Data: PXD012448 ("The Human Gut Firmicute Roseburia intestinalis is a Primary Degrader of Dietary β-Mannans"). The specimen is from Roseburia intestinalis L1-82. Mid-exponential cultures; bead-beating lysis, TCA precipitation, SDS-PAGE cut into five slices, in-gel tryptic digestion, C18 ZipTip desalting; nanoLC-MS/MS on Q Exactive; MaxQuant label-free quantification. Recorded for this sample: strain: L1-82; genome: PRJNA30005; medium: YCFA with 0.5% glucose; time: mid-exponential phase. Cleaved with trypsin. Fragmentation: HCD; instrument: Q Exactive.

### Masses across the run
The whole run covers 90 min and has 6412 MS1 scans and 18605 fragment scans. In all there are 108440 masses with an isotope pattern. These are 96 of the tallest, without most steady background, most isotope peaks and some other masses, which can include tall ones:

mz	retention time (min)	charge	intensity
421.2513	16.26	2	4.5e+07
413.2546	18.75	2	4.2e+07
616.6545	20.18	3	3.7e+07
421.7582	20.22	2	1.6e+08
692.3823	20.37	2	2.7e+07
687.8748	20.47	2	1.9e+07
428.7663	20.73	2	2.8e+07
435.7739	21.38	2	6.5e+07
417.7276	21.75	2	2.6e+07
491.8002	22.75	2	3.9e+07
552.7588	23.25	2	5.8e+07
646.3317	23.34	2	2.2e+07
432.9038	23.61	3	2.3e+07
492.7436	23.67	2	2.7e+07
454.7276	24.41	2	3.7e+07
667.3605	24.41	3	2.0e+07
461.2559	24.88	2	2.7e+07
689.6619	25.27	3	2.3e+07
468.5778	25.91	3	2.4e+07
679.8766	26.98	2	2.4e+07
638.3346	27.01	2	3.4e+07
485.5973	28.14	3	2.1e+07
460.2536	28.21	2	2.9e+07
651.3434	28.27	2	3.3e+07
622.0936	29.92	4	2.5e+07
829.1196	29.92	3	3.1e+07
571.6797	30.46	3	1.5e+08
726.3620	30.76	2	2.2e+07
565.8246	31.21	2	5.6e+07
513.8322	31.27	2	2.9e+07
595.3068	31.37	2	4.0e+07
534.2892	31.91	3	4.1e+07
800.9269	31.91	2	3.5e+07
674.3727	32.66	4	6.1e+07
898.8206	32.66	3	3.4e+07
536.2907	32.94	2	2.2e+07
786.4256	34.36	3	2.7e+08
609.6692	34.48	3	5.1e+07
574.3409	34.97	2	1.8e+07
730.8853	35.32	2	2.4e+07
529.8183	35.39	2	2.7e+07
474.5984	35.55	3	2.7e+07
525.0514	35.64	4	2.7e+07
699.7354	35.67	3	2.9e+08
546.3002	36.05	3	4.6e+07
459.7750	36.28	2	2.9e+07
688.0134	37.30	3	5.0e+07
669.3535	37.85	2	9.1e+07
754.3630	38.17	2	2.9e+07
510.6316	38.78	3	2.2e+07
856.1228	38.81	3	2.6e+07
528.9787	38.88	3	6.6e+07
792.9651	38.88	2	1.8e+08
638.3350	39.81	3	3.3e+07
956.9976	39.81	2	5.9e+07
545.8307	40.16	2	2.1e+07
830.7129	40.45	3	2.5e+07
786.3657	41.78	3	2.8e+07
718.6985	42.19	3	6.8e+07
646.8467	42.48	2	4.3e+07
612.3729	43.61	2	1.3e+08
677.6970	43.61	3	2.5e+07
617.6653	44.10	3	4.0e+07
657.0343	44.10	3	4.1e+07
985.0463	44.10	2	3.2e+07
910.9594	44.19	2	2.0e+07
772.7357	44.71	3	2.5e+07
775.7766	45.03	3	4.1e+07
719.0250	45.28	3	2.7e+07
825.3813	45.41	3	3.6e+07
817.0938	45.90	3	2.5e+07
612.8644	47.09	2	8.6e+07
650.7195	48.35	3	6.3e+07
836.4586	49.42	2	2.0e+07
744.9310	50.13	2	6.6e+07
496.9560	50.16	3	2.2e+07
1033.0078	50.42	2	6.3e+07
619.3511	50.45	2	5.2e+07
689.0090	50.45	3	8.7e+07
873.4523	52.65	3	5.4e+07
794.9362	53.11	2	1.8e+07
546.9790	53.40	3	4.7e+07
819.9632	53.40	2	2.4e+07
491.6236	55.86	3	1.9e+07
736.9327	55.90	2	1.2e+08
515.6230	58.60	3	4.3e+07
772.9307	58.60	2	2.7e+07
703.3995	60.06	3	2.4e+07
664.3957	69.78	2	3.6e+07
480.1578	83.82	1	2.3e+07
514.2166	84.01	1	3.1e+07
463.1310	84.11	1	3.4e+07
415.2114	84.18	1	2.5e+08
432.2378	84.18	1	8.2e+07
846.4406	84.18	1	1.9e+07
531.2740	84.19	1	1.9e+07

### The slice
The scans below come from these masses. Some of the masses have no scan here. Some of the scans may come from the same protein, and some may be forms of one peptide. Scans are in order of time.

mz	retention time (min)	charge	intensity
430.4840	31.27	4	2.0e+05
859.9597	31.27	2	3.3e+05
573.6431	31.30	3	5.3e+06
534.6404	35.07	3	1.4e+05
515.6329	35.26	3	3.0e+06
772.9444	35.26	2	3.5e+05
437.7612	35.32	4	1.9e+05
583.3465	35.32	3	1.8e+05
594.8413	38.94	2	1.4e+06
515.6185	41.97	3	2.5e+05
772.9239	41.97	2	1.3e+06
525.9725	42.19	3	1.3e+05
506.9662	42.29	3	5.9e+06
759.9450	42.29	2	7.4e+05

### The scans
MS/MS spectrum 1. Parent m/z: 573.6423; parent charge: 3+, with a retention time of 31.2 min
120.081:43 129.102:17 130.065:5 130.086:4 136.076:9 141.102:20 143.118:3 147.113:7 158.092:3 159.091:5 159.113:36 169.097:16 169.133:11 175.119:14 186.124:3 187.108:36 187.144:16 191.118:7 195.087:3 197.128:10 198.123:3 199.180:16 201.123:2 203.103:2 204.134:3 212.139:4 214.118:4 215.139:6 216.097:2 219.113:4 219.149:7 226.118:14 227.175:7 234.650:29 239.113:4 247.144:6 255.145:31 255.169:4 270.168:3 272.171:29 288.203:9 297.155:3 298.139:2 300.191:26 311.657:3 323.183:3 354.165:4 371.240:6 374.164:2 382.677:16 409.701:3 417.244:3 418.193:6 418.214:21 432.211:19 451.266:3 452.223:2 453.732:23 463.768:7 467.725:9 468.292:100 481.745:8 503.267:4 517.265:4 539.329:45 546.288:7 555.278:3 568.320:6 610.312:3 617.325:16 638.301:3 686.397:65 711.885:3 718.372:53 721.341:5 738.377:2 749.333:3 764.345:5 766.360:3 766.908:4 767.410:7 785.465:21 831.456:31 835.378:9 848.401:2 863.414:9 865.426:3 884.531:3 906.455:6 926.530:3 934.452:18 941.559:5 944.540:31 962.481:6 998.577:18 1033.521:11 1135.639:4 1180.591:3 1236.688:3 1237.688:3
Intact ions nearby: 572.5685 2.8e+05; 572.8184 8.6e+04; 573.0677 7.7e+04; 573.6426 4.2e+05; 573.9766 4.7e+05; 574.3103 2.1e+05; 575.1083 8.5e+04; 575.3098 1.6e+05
Possible peptides: {"APQWTHGGVVFAPVPR": "high, 99%"}
From: Large ribosomal subunit protein uL4 (rplD, C7GD04)
Ions assigned: 120.081 is immonium F, 141.102 is a(2), 158.092 is y(1)-NH3, 159.091 is immonium W, 169.097 is b(2), 169.133 is int. PV-CO, 175.119 is y(1), 186.124 is y(3)++, 191.118 is int. FA-CO, 195.087 is int. HG, 197.128 is int. PV, 198.123 is int. PQ-CO, 214.118 is int. GGV, 219.113 is int. FA, 219.149 is int. VF-CO, 226.118 is int. PQ, 234.650 is y(4)++, 239.113 is int. TH, 247.144 is int. VF, 255.145 is y(2)-NH3, 270.168 is y(5)++, 272.171 is y(2), 297.155 is b(3), 371.240 is y(3), 418.193 is b(8)++, 451.266 is y(4)-NH3, 467.725 is b(9)++, 468.292 is y(4), 517.265 is b(10)++, 539.329 is y(5), 568.320 is y(11)++, 686.397 is y(6), 711.885 is y(13)++, 721.341 is b(6), 766.908 is y(14)-H2O++, 767.410 is y(14)-H2O++ M+1, 785.465 is y(7), 835.378 is b(8), 884.531 is y(8), 906.455 is a(9), 934.452 is b(9), 941.559 is y(9), 998.577 is y(10), 1033.521 is b(10), 1135.639 is y(11), 1180.591 is b(11), 1236.688 is y(12), 1237.688 is y(12) M+1

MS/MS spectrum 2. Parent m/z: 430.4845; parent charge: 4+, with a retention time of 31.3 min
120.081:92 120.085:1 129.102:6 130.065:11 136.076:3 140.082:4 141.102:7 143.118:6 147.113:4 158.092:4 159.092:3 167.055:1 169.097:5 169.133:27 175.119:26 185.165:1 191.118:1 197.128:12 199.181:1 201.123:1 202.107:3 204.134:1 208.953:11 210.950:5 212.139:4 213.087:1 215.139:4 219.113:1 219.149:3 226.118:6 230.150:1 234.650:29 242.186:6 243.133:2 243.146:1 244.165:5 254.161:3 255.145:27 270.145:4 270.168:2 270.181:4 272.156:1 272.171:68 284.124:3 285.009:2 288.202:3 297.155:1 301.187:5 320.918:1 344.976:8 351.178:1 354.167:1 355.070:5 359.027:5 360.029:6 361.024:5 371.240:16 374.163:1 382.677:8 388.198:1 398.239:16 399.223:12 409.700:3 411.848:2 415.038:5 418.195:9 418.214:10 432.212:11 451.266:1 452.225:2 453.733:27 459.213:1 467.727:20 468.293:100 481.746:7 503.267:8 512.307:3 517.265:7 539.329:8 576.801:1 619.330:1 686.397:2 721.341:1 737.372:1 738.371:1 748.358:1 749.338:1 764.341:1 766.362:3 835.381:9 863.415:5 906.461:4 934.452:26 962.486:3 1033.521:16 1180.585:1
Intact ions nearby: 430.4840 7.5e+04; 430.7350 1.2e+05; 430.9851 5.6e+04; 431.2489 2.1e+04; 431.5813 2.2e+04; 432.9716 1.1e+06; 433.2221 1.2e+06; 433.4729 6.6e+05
Same neutral mass as scan 1, at another charge and at about the same time. Recurring here: scan 1's y(1), y(2), y(3), y(4), y(4)++, y(5), y(5)++ and y(6).
Possible peptides: {"APQWTHGGVVFAPVPR": "high, 99%"}
From: Large ribosomal subunit protein uL4 (rplD, C7GD04)
Ions assigned: 120.081 is immonium F, 141.102 is a(2), 158.092 is y(1)-NH3, 159.092 is immonium W, 169.097 is b(2), 169.133 is int. PV-CO, 175.119 is y(1), 191.118 is int. FA-CO, 197.128 is int. PV, 219.113 is int. FA, 226.118 is int. PQ, 234.650 is y(4)++, 254.161 is y(2)-H2O, 255.145 is y(2)-NH3, 270.168 is y(5)++, 272.171 is y(2), 297.155 is b(3), 351.178 is int. HGGV, 371.240 is y(3), 418.195 is b(8)++, 451.266 is y(4)-NH3, 459.213 is b(9)-NH3++, 467.727 is b(9)++, 468.293 is y(4), 517.265 is b(10)++, 539.329 is y(5), 686.397 is y(6), 721.341 is b(6), 835.381 is b(8), 906.461 is a(9), 934.452 is b(9), 1033.521 is b(10), 1180.585 is b(11)

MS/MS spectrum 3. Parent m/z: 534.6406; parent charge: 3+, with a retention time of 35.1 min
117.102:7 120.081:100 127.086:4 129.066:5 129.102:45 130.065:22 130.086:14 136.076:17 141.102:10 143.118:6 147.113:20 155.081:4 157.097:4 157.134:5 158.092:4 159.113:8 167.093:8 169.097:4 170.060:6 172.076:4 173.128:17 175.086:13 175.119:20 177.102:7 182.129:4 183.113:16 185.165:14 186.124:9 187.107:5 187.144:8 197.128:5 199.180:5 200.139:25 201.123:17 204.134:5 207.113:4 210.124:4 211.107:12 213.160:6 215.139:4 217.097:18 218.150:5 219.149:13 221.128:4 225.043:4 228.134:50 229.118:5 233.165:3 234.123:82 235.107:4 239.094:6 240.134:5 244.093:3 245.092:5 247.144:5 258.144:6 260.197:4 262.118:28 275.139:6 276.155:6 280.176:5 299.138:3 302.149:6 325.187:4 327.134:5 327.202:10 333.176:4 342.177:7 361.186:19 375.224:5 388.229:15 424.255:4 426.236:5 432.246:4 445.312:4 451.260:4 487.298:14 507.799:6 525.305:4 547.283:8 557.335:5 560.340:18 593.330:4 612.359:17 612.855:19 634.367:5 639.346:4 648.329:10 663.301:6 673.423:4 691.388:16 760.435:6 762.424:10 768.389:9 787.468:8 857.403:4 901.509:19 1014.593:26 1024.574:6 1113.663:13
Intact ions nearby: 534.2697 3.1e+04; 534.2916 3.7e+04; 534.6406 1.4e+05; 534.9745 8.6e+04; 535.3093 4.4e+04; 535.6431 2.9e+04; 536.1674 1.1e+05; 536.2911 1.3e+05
Possible peptides: {"NFVQVLNNLK[+57.0215]VEK": "medium, 75%"}
From: Large ribosomal subunit protein uL4 (rplD, C7GD04), if the peptide is right
Ions assigned: 120.081 is immonium F, 129.102 is y(1)-H2O, 130.086 is y(1)-NH3, 147.113 is y(1), 234.123 is a(2), 245.092 is b(2)-NH3, 258.144 is y(2)-H2O, 262.118 is b(2), 276.155 is y(2), 327.202 is int. VQV, 342.177 is int. LNN, 361.186 is b(3), 375.224 is y(3), 451.260 is y(7)++, 507.799 is y(8)++, 557.335 is y(9)++, 560.340 is y(4), 612.359 is y(10)-H2O++, 612.855 is y(10)-NH3++, 673.423 is y(5), 787.468 is y(6), 901.509 is y(7), 1014.593 is y(8), 1113.663 is y(9)

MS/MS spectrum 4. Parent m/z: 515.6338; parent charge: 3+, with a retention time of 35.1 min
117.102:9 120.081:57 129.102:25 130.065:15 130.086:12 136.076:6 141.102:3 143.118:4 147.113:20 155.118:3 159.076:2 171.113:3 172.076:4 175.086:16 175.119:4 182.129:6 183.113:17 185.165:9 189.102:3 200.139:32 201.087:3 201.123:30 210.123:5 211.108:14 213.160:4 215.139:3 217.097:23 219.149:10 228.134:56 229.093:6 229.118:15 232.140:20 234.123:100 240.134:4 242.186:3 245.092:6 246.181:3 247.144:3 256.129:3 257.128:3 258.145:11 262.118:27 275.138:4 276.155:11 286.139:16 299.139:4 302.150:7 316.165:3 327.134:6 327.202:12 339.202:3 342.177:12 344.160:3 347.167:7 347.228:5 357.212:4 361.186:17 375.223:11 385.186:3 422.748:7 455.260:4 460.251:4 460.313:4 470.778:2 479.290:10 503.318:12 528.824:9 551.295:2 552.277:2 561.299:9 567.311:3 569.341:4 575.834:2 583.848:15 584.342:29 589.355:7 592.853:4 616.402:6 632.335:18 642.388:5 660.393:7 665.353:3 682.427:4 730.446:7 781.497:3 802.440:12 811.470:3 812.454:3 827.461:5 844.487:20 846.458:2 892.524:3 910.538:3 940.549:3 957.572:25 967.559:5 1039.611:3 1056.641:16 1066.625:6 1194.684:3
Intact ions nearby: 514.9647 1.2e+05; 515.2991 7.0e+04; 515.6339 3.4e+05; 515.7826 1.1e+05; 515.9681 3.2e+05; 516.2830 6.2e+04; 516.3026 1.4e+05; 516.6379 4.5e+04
Possible peptides: {"NFVQVLNNLKVEK": "high, 99%"}
From: Large ribosomal subunit protein uL4 (rplD, C7GD04)
Ions assigned: 120.081 is immonium F, 129.102 is y(1)-H2O, 130.086 is y(1)-NH3, 147.113 is y(1), 185.165 is int. VL-CO, 200.139 is int. VQ-CO, 201.123 is int. VE-CO, 211.108 is int. VE-H2O, 213.160 is int. VL, 219.149 is int. FV-CO, 228.134 is int. VQ, 229.093 is int. NN, 229.118 is int. VE, 234.123 is a(2), 242.186 is int. LK, 245.092 is b(2)-NH3, 247.144 is int. FV, 258.145 is y(2)-H2O, 262.118 is b(2), 276.155 is y(2), 327.202 is int. VQV, 342.177 is int. LNN, 344.160 is b(3)-NH3, 357.212 is y(3)-H2O, 361.186 is b(3), 375.223 is y(3), 422.748 is y(7)++, 455.260 is int. QVLN, 470.778 is y(8)-NH3++, 479.290 is y(8)++, 503.318 is y(4), 528.824 is y(9)++, 583.848 is y(10)-H2O++, 584.342 is y(10)-NH3++, 592.853 is y(10)++, 616.402 is y(5), 642.388 is y(11)++, 730.446 is y(6), 827.461 is y(7)-NH3, 844.487 is y(7), 940.549 is y(8)-NH3, 957.572 is y(8), 1039.611 is y(9)-NH3, 1056.641 is y(9)

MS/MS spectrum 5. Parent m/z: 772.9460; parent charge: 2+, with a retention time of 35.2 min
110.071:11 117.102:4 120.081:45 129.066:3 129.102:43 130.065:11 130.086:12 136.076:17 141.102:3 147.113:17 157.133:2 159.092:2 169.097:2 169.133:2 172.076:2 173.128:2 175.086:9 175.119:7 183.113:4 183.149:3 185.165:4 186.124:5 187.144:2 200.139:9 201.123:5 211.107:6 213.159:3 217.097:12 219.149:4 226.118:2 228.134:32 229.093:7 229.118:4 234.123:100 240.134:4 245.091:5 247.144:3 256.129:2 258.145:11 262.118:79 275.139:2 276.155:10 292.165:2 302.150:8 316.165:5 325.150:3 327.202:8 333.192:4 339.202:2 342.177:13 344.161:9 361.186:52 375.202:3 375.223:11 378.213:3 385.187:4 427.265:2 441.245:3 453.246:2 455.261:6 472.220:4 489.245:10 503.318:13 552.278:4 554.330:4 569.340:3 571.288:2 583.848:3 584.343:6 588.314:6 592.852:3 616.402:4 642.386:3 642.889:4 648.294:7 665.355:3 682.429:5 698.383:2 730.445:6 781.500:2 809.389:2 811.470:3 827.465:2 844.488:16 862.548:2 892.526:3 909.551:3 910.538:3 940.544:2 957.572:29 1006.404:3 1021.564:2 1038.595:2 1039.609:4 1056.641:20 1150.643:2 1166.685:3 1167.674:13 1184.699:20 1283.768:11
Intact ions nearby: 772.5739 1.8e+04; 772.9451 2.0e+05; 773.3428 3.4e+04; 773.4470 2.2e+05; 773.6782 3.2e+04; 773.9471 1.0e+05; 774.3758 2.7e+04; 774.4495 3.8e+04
The same neutral mass as scan 4, at another charge and at about the same time. Recurring here: that scan's y(4), y(5), y(6), y(7), y(8), y(9), y(10)++ and y(11)++.
Possible peptides: {"NFVQVLNNLKVEK": "high, 99%"}
From: Large ribosomal subunit protein uL4 (rplD, C7GD04)
Ions assigned: 120.081 is immonium F, 129.102 is y(1)-H2O, 130.086 is y(1)-NH3, 147.113 is y(1), 185.165 is int. VL-CO, 200.139 is int. VQ-CO, 201.123 is int. VE-CO, 211.107 is int. VE-H2O, 213.159 is int. VL, 219.149 is int. FV-CO, 228.134 is int. VQ, 229.093 is int. NN, 229.118 is int. VE, 234.123 is a(2), 245.091 is b(2)-NH3, 247.144 is int. FV, 258.145 is y(2)-H2O, 262.118 is b(2), 276.155 is y(2), 327.202 is int. VQV, 333.192 is a(3), 342.177 is int. LNN, 344.161 is b(3)-NH3, 361.186 is b(3), 375.202 is int. FVQ, 375.223 is y(3), 441.245 is int. VLNN, 455.261 is int. QVLN, 472.220 is b(4)-NH3, 489.245 is b(4), 503.318 is y(4), 571.288 is b(5)-NH3, 583.848 is y(10)-H2O++, 584.343 is y(10)-NH3++, 588.314 is b(5), 592.852 is y(10)++, 616.402 is y(5), 642.386 is y(11)++, 642.889 is y(11)++ M+1, 730.445 is y(6), 827.465 is y(7)-NH3, 844.488 is y(7), 940.544 is y(8)-NH3, 957.572 is y(8), 1039.609 is y(9)-NH3, 1056.641 is y(9), 1166.685 is y(10)-H2O, 1167.674 is y(10)-NH3, 1184.699 is y(10), 1283.768 is y(11)

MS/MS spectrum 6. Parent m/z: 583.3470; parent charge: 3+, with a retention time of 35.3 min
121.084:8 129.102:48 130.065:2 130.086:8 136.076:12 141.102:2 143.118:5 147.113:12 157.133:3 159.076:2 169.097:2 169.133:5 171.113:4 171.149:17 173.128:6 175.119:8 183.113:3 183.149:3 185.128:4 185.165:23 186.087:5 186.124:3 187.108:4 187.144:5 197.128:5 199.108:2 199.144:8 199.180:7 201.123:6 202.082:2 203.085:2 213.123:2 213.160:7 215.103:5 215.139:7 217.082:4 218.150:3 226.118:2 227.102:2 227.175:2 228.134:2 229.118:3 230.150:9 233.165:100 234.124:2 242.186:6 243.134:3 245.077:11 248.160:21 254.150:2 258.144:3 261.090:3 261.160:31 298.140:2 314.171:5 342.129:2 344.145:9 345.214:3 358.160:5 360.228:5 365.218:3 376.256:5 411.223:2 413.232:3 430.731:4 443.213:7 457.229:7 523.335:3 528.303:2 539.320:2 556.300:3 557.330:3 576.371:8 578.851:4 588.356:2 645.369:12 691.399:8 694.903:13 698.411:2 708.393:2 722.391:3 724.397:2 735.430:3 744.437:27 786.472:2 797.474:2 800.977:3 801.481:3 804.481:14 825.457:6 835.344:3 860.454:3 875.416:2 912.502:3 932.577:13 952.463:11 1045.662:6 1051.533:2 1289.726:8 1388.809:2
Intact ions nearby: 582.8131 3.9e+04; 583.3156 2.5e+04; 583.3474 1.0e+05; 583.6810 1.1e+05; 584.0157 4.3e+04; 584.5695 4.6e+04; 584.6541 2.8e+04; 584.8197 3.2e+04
Possible peptides: {"FIVVDELKLDSIKTK": "high, 99%"}
From: Large ribosomal subunit protein uL4 (rplD, C7GD04)
Ions assigned: 129.102 is y(1)-H2O, 130.086 is y(1)-NH3, 147.113 is y(1), 171.149 is int. VV-CO, 173.128 is int. SI-CO, 183.113 is int. SI-H2O, 185.165 is int. IV-CO, 187.108 is int. VD-CO, 199.144 is int. VV, 201.123 is int. SI, 213.160 is int. IV, 215.103 is int. VD, 215.139 is int. EL-CO, 217.082 is int. DE-CO, 229.118 is int. LD, 230.150 is y(2)-H2O, 233.165 is a(2), 242.186 is int. LK, 243.134 is int. EL, 245.077 is int. DE, 248.160 is y(2), 261.160 is b(2), 314.171 is int. VVD, 344.145 is int. VDE, 358.160 is int. DEL, 360.228 is b(3), 376.256 is y(3), 443.213 is int. VVDE, 457.229 is int. VDEL, 523.335 is y(9)++, 576.371 is y(5), 578.851 is y(10)-H2O++, 645.369 is y(11)++, 691.399 is y(6), 694.903 is y(12)++, 735.430 is y(13)-H2O++, 744.437 is y(13)++, 786.472 is y(7)-H2O, 800.977 is y(14)++, 801.481 is y(14)++ M+1, 804.481 is y(7), 932.577 is y(8), 1045.662 is y(9), 1289.726 is y(11), 1388.809 is y(12)

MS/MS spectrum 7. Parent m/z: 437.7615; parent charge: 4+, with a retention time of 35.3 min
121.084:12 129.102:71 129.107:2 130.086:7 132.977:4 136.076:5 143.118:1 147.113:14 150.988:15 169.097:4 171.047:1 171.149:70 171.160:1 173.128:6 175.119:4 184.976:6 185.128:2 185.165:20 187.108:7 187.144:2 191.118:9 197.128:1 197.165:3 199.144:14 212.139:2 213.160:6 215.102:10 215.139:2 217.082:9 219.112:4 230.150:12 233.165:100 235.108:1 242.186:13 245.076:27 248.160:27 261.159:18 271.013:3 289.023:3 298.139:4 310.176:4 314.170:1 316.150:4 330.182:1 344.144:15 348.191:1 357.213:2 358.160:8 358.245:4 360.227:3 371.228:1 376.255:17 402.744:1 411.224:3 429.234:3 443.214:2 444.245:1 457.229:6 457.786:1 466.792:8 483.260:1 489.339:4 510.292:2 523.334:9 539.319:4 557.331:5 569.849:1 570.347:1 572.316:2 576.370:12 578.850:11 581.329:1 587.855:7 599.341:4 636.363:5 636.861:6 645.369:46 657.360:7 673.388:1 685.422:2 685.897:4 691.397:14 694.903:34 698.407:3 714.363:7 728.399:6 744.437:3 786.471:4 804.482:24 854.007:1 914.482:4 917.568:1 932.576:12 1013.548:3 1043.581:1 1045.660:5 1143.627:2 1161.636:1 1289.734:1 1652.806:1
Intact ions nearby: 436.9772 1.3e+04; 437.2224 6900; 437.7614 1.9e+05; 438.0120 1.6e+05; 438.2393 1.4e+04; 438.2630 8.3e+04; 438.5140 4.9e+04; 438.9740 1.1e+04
Same neutral mass as scan 6, at another charge and at about the same time. The peaks in common include that scan's y(7), y(8), y(9), y(9)++, y(11), y(11)++, y(12)++ and y(13)++.
Possible peptides: {"FIVVDELKLDSIKTK": "high, 99%"}
From: Large ribosomal subunit protein uL4 (rplD, C7GD04)
Ions assigned: 129.102 is y(1)-H2O, 130.086 is y(1)-NH3, 147.113 is y(1), 171.149 is int. VV-CO, 185.165 is int. IV-CO, 187.108 is int. VD-CO, 199.144 is int. VV, 213.160 is int. IV, 215.102 is int. VD, 217.082 is int. DE-CO, 230.150 is y(2)-H2O, 233.165 is a(2), 242.186 is int. LK, 245.076 is int. DE, 248.160 is y(2), 261.159 is b(2), 298.139 is int. LDS-H2O, 314.170 is int. VVD, 316.150 is int. LDS, 344.144 is int. VDE, 357.213 is int. KLD, 358.160 is int. DEL, 358.245 is y(3)-H2O, 360.227 is b(3), 371.228 is int. ELK, 376.255 is y(3), 402.744 is y(7)++, 429.234 is int. LDSI, 443.214 is int. VVDE, 444.245 is int. KLDS, 457.229 is int. VDEL, 457.786 is y(8)-H2O++, 466.792 is y(8)++, 489.339 is y(4), 523.334 is y(9)++, 576.370 is y(5), 578.850 is y(10)-H2O++, 587.855 is y(10)++, 636.363 is y(11)-H2O++, 636.861 is y(11)-NH3++, 645.369 is y(11)++, 673.388 is y(6)-H2O, 685.897 is y(12)-H2O++, 691.397 is y(6), 694.903 is y(12)++, 744.437 is y(13)++, 786.471 is y(7)-H2O, 804.482 is y(7), 932.576 is y(8), 1045.660 is y(9), 1289.734 is y(11)

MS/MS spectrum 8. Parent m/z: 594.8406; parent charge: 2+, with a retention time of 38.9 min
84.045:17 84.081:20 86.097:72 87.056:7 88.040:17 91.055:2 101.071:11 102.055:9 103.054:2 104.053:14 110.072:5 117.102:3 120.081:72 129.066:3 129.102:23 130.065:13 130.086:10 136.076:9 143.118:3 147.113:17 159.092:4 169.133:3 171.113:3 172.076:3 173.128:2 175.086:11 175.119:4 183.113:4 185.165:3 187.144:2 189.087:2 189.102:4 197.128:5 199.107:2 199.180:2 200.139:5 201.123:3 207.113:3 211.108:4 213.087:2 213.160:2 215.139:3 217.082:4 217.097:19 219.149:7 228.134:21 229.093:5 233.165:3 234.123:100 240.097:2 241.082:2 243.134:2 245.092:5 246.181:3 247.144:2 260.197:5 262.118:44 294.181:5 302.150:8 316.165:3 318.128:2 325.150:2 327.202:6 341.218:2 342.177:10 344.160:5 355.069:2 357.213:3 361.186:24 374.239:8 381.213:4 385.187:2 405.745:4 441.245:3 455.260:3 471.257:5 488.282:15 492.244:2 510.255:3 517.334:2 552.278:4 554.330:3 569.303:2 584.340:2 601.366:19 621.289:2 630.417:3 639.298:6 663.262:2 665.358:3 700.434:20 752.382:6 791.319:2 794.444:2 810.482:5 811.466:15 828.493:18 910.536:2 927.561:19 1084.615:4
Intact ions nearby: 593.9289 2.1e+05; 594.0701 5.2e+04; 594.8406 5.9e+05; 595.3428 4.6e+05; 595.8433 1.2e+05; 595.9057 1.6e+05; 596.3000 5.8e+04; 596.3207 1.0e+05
Compared with scan 5, this peptide measures about 356.21 Da lighter. Recurring here: that scan's b(2), b(3) and y(1). Shifted by that mass: that scan's y(5) to 260.197 (y(2) here), y(6) to 374.239 (y(3) here), y(7) to 488.282 (y(4) here), y(8) to 601.366 (y(5) here), y(9) to 700.434 (y(6) here).
Possible peptides: {"NFVQVLNNLK": "high, 99%"}
From: Large ribosomal subunit protein uL4 (rplD, C7GD04)
Ions assigned: 84.045 is immonium Q-NH3, 84.081 is immonium K-NH3, 86.097 is immonium L/I, 87.056 is a(1), 101.071 is immonium Q, 120.081 is immonium F, 129.102 is y(1)-H2O, 130.086 is y(1)-NH3, 147.113 is y(1), 185.165 is int. VL-CO, 200.139 is int. VQ-CO, 213.160 is int. VL, 219.149 is int. FV-CO, 228.134 is int. VQ, 229.093 is int. NN, 234.123 is a(2), 245.092 is b(2)-NH3, 247.144 is int. FV, 260.197 is y(2), 262.118 is b(2), 327.202 is int. VQV, 341.218 is int. QVL, 342.177 is int. LNN, 344.160 is b(3)-NH3, 357.213 is y(3)-NH3, 361.186 is b(3), 374.239 is y(3), 441.245 is int. VLNN, 455.260 is int. QVLN, 471.257 is y(4)-NH3, 488.282 is y(4), 584.340 is y(5)-NH3, 601.366 is y(5), 700.434 is y(6), 811.466 is y(7)-NH3, 828.493 is y(7), 910.536 is y(8)-NH3, 927.561 is y(8)

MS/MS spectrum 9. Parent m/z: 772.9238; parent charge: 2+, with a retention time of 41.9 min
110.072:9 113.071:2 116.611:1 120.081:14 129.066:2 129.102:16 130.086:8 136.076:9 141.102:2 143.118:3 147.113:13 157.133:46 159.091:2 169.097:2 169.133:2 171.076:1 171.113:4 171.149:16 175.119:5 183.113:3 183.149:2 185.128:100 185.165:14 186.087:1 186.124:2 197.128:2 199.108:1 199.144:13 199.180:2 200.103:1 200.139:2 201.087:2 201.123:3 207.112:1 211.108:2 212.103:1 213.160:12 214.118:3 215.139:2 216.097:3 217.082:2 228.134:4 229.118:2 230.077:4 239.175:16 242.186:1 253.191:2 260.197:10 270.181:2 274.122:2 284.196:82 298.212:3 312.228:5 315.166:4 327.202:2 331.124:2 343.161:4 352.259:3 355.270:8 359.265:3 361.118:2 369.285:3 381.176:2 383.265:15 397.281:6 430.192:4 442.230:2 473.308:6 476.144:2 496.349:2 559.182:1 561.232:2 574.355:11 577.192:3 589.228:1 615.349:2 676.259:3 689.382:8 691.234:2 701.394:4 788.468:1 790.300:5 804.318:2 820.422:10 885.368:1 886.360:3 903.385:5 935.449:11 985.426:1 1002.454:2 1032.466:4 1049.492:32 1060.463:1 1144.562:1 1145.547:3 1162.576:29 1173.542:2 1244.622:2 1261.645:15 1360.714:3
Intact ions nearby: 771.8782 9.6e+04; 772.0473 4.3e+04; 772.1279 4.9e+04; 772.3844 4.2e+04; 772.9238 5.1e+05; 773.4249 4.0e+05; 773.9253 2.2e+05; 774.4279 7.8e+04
Possible peptides: {"ALVVLNDMDTNVIK": "high, 99%"}
From: Large ribosomal subunit protein uL4 (rplD, C7GD04)
Ions assigned: 129.102 is y(1)-H2O, 130.086 is y(1)-NH3, 147.113 is y(1), 157.133 is a(2), 171.149 is int. VV-CO, 185.128 is b(2), 185.165 is int. LV-CO, 186.124 is int. NV-CO, 199.144 is int. VV, 200.139 is int. LN-CO, 213.160 is int. LV, 214.118 is int. NV, 216.097 is int. TN, 217.082 is int. DT, 228.134 is int. LN, 230.077 is int. ND, 242.186 is y(2)-H2O, 260.197 is y(2), 284.196 is b(3), 312.228 is int. LVV, 315.166 is int. TNV, 327.202 is int. VLN, 331.124 is int. DTN, 343.161 is int. LND, 355.270 is a(4), 359.265 is y(3), 361.118 is int. NDM, 383.265 is b(4), 430.192 is int. DTNV, 442.230 is int. VLND, 473.308 is y(4), 476.144 is int. NDMD, 496.349 is b(5), 574.355 is y(5), 689.382 is y(6), 820.422 is y(7), 935.449 is y(8), 1032.466 is y(9)-NH3, 1049.492 is y(9), 1144.562 is y(10)-H2O, 1145.547 is y(10)-NH3, 1162.576 is y(10), 1244.622 is y(11)-NH3, 1261.645 is y(11), 1360.714 is y(12)

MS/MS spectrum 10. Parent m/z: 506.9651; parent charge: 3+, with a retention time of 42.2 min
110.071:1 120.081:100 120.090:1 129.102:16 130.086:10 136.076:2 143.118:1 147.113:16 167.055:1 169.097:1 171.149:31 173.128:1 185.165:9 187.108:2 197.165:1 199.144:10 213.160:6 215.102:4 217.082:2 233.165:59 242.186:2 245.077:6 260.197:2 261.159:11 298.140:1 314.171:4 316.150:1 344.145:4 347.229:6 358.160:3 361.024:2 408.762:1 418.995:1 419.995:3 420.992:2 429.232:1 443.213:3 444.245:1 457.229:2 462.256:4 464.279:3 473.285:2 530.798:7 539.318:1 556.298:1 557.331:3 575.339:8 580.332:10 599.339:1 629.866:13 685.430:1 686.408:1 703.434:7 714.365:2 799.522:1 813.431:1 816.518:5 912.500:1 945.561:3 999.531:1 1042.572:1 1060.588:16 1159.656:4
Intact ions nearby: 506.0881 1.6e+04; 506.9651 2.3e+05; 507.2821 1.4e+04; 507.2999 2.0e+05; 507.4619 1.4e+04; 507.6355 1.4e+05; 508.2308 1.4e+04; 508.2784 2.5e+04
Compared with scan 7, this peptide measures about 229.14 Da lighter. Shared peaks include that scan's b(2) and y(1). Shifted by that mass: scan 7's y(4) to 260.197 (y(2) here), y(5) to 347.229 (y(3) here), y(6) to 462.256 (y(4) here), y(7) to 575.339 (y(5) here), y(8) to 703.434 (y(6) here).
Possible peptides: {"FIVVDELKLDSIK": "high, 99%"}
From: Large ribosomal subunit protein uL4 (rplD, C7GD04)
Ions assigned: 120.081 is immonium F, 129.102 is y(1)-H2O, 130.086 is y(1)-NH3, 147.113 is y(1), 171.149 is int. VV-CO, 185.165 is int. IV-CO, 187.108 is int. VD-CO, 199.144 is int. VV, 213.160 is int. IV, 215.102 is int. VD, 217.082 is int. DE-CO, 233.165 is a(2), 242.186 is y(2)-H2O, 245.077 is int. DE, 260.197 is y(2), 261.159 is b(2), 298.140 is int. LDS-H2O, 314.171 is int. VVD, 316.150 is int. LDS, 344.145 is int. VDE, 347.229 is y(3), 358.160 is int. DEL, 408.762 is y(7)++, 429.232 is int. LDSI, 443.213 is int. VVDE, 444.245 is y(4)-H2O, 457.229 is int. VDEL, 462.256 is y(4), 464.279 is y(8)-H2O++, 473.285 is y(8)++, 530.798 is y(9)++, 557.331 is y(5)-H2O, 575.339 is y(5), 580.332 is y(10)++, 629.866 is y(11)++, 685.430 is y(6)-H2O, 686.408 is y(12)++, 703.434 is y(6), 816.518 is y(7), 945.561 is y(8), 1042.572 is y(9)-H2O, 1060.588 is y(9), 1159.656 is y(10)

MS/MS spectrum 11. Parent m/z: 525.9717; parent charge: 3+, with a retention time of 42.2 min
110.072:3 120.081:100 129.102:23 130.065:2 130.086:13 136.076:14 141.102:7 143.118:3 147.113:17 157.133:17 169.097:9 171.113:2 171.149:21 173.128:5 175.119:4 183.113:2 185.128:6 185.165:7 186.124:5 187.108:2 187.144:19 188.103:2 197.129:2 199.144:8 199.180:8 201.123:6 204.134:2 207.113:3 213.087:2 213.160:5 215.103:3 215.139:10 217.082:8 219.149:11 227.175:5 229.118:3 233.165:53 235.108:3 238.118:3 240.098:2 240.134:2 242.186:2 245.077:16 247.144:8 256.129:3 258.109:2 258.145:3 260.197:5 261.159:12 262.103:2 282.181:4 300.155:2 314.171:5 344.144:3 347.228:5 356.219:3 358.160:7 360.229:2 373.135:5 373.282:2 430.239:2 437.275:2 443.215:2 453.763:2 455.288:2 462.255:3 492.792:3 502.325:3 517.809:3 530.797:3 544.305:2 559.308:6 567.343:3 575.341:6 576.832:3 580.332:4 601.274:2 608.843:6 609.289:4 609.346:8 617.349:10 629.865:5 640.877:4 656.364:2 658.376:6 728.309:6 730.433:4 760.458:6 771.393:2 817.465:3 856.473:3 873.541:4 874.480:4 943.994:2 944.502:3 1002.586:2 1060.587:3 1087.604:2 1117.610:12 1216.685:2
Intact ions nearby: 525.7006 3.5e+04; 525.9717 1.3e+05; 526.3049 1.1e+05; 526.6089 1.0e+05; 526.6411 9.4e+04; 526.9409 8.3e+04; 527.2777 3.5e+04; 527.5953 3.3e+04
Compared with scan 10, this peptide measures about 57.02 Da heavier. Recurring here: that scan's b(2), y(1), y(2), y(3), y(4) and y(5). Shifted by that mass, divided by the ion's charge: scan 10's y(6) to 760.458, y(7) to 873.541, y(7)++ to 437.275, y(8) to 1002.586, y(9) to 1117.610.
Possible peptides: {"FIVVDELK[+57.0215]LDSIK": "fairly high, 90%"}
From: Large ribosomal subunit protein uL4 (rplD, C7GD04)
Ions assigned: 120.081 is immonium F, 129.102 is y(1)-H2O, 130.086 is y(1)-NH3, 147.113 is y(1), 233.165 is a(2), 242.186 is y(2)-H2O, 260.197 is y(2), 261.159 is b(2), 314.171 is int. VVD, 344.144 is int. VDE, 347.228 is y(3), 358.160 is int. DEL, 360.229 is b(3), 437.275 is y(7)++, 443.215 is int. VVDE, 462.255 is y(4), 492.792 is y(8)-H2O++, 559.308 is y(9)++, 575.341 is y(5), 608.843 is y(10)++, 609.346 is y(10)++ M+1, 658.376 is y(11)++, 760.458 is y(6), 873.541 is y(7), 1002.586 is y(8), 1117.610 is y(9), 1216.685 is y(10)

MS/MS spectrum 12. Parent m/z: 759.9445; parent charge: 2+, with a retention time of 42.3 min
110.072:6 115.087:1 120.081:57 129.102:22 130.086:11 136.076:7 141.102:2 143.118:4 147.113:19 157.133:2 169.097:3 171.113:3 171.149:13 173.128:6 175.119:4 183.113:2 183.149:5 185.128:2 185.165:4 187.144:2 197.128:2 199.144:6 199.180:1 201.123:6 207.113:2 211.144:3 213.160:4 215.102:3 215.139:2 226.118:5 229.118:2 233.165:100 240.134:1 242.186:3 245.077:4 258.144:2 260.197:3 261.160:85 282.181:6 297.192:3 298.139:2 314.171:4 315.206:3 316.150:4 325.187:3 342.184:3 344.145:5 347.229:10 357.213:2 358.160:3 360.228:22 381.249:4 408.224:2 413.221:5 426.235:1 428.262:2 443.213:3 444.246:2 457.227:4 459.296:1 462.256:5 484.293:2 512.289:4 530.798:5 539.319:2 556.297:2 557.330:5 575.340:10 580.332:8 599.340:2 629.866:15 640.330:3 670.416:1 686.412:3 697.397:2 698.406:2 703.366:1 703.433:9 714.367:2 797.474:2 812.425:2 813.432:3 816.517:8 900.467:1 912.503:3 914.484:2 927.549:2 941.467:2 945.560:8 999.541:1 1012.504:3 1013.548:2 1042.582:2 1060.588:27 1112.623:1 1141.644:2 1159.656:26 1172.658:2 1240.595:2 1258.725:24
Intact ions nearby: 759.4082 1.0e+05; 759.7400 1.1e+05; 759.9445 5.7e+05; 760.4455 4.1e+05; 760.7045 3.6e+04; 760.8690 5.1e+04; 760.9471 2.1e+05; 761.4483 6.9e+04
Same neutral mass as scan 10, at another charge and at about the same time. The peaks in common include scan 10's y(7), y(8), y(9), y(9)++, y(10), y(10)++, y(11)++ and y(12)++.
Possible peptides: {"FIVVDELKLDSIK": "high, 99%"}
From: Large ribosomal subunit protein uL4 (rplD, C7GD04)
Ions assigned: 120.081 is immonium F, 129.102 is y(1)-H2O, 130.086 is y(1)-NH3, 147.113 is y(1), 171.149 is int. VV-CO, 173.128 is int. SI-CO, 183.113 is int. SI-H2O, 185.165 is int. IV-CO, 199.144 is int. VV, 201.123 is int. SI, 213.160 is int. IV, 215.102 is int. VD, 229.118 is int. LD, 233.165 is a(2), 242.186 is y(2)-H2O, 245.077 is int. DE, 260.197 is y(2), 261.160 is b(2), 298.139 is int. LDS-H2O, 314.171 is int. VVD, 316.150 is int. LDS, 344.145 is int. VDE, 347.229 is y(3), 357.213 is int. KLD, 358.160 is int. DEL, 360.228 is b(3), 443.213 is int. VVDE, 444.246 is y(4)-H2O, 457.227 is int. VDEL, 459.296 is b(4), 462.256 is y(4), 530.798 is y(9)++, 557.330 is y(5)-H2O, 575.340 is y(5), 580.332 is y(10)++, 629.866 is y(11)++, 686.412 is y(12)++, 703.366 is b(6), 703.433 is y(6), 816.517 is y(7), 927.549 is y(8)-H2O, 945.560 is y(8), 1042.582 is y(9)-H2O, 1060.588 is y(9), 1141.644 is y(10)-H2O, 1159.656 is y(10), 1172.658 is b(10), 1258.725 is y(11)

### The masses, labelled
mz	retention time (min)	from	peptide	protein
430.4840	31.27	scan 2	APQWTHGGVVFAPVPR	rplD
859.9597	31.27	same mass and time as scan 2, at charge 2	APQWTHGGVVFAPVPR	rplD
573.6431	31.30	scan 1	APQWTHGGVVFAPVPR	rplD
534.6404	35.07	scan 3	NFVQVLNNLK[+57.0215]VEK (uncertain)	rplD, if the peptide is right
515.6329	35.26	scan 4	NFVQVLNNLKVEK	rplD
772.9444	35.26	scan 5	NFVQVLNNLKVEK	rplD
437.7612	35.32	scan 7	FIVVDELKLDSIKTK	rplD
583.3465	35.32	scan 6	FIVVDELKLDSIKTK	rplD
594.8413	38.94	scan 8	NFVQVLNNLK	rplD
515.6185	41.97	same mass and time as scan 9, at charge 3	ALVVLNDMDTNVIK	rplD
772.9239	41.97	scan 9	ALVVLNDMDTNVIK	rplD
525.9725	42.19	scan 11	FIVVDELK[+57.0215]LDSIK	rplD
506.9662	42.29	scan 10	FIVVDELKLDSIK	rplD
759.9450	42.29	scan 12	FIVVDELKLDSIK	rplD

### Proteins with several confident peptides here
- Scans 1, 2, 4, 5, 6, 7, 8, 9, 10, 11 and 12: 6 peptides of Large ribosomal subunit protein uL4 (rplD, C7GD04). These scans cover residues 80-95 and 123-164 of its 206 residues. Scan 3 may belong here too.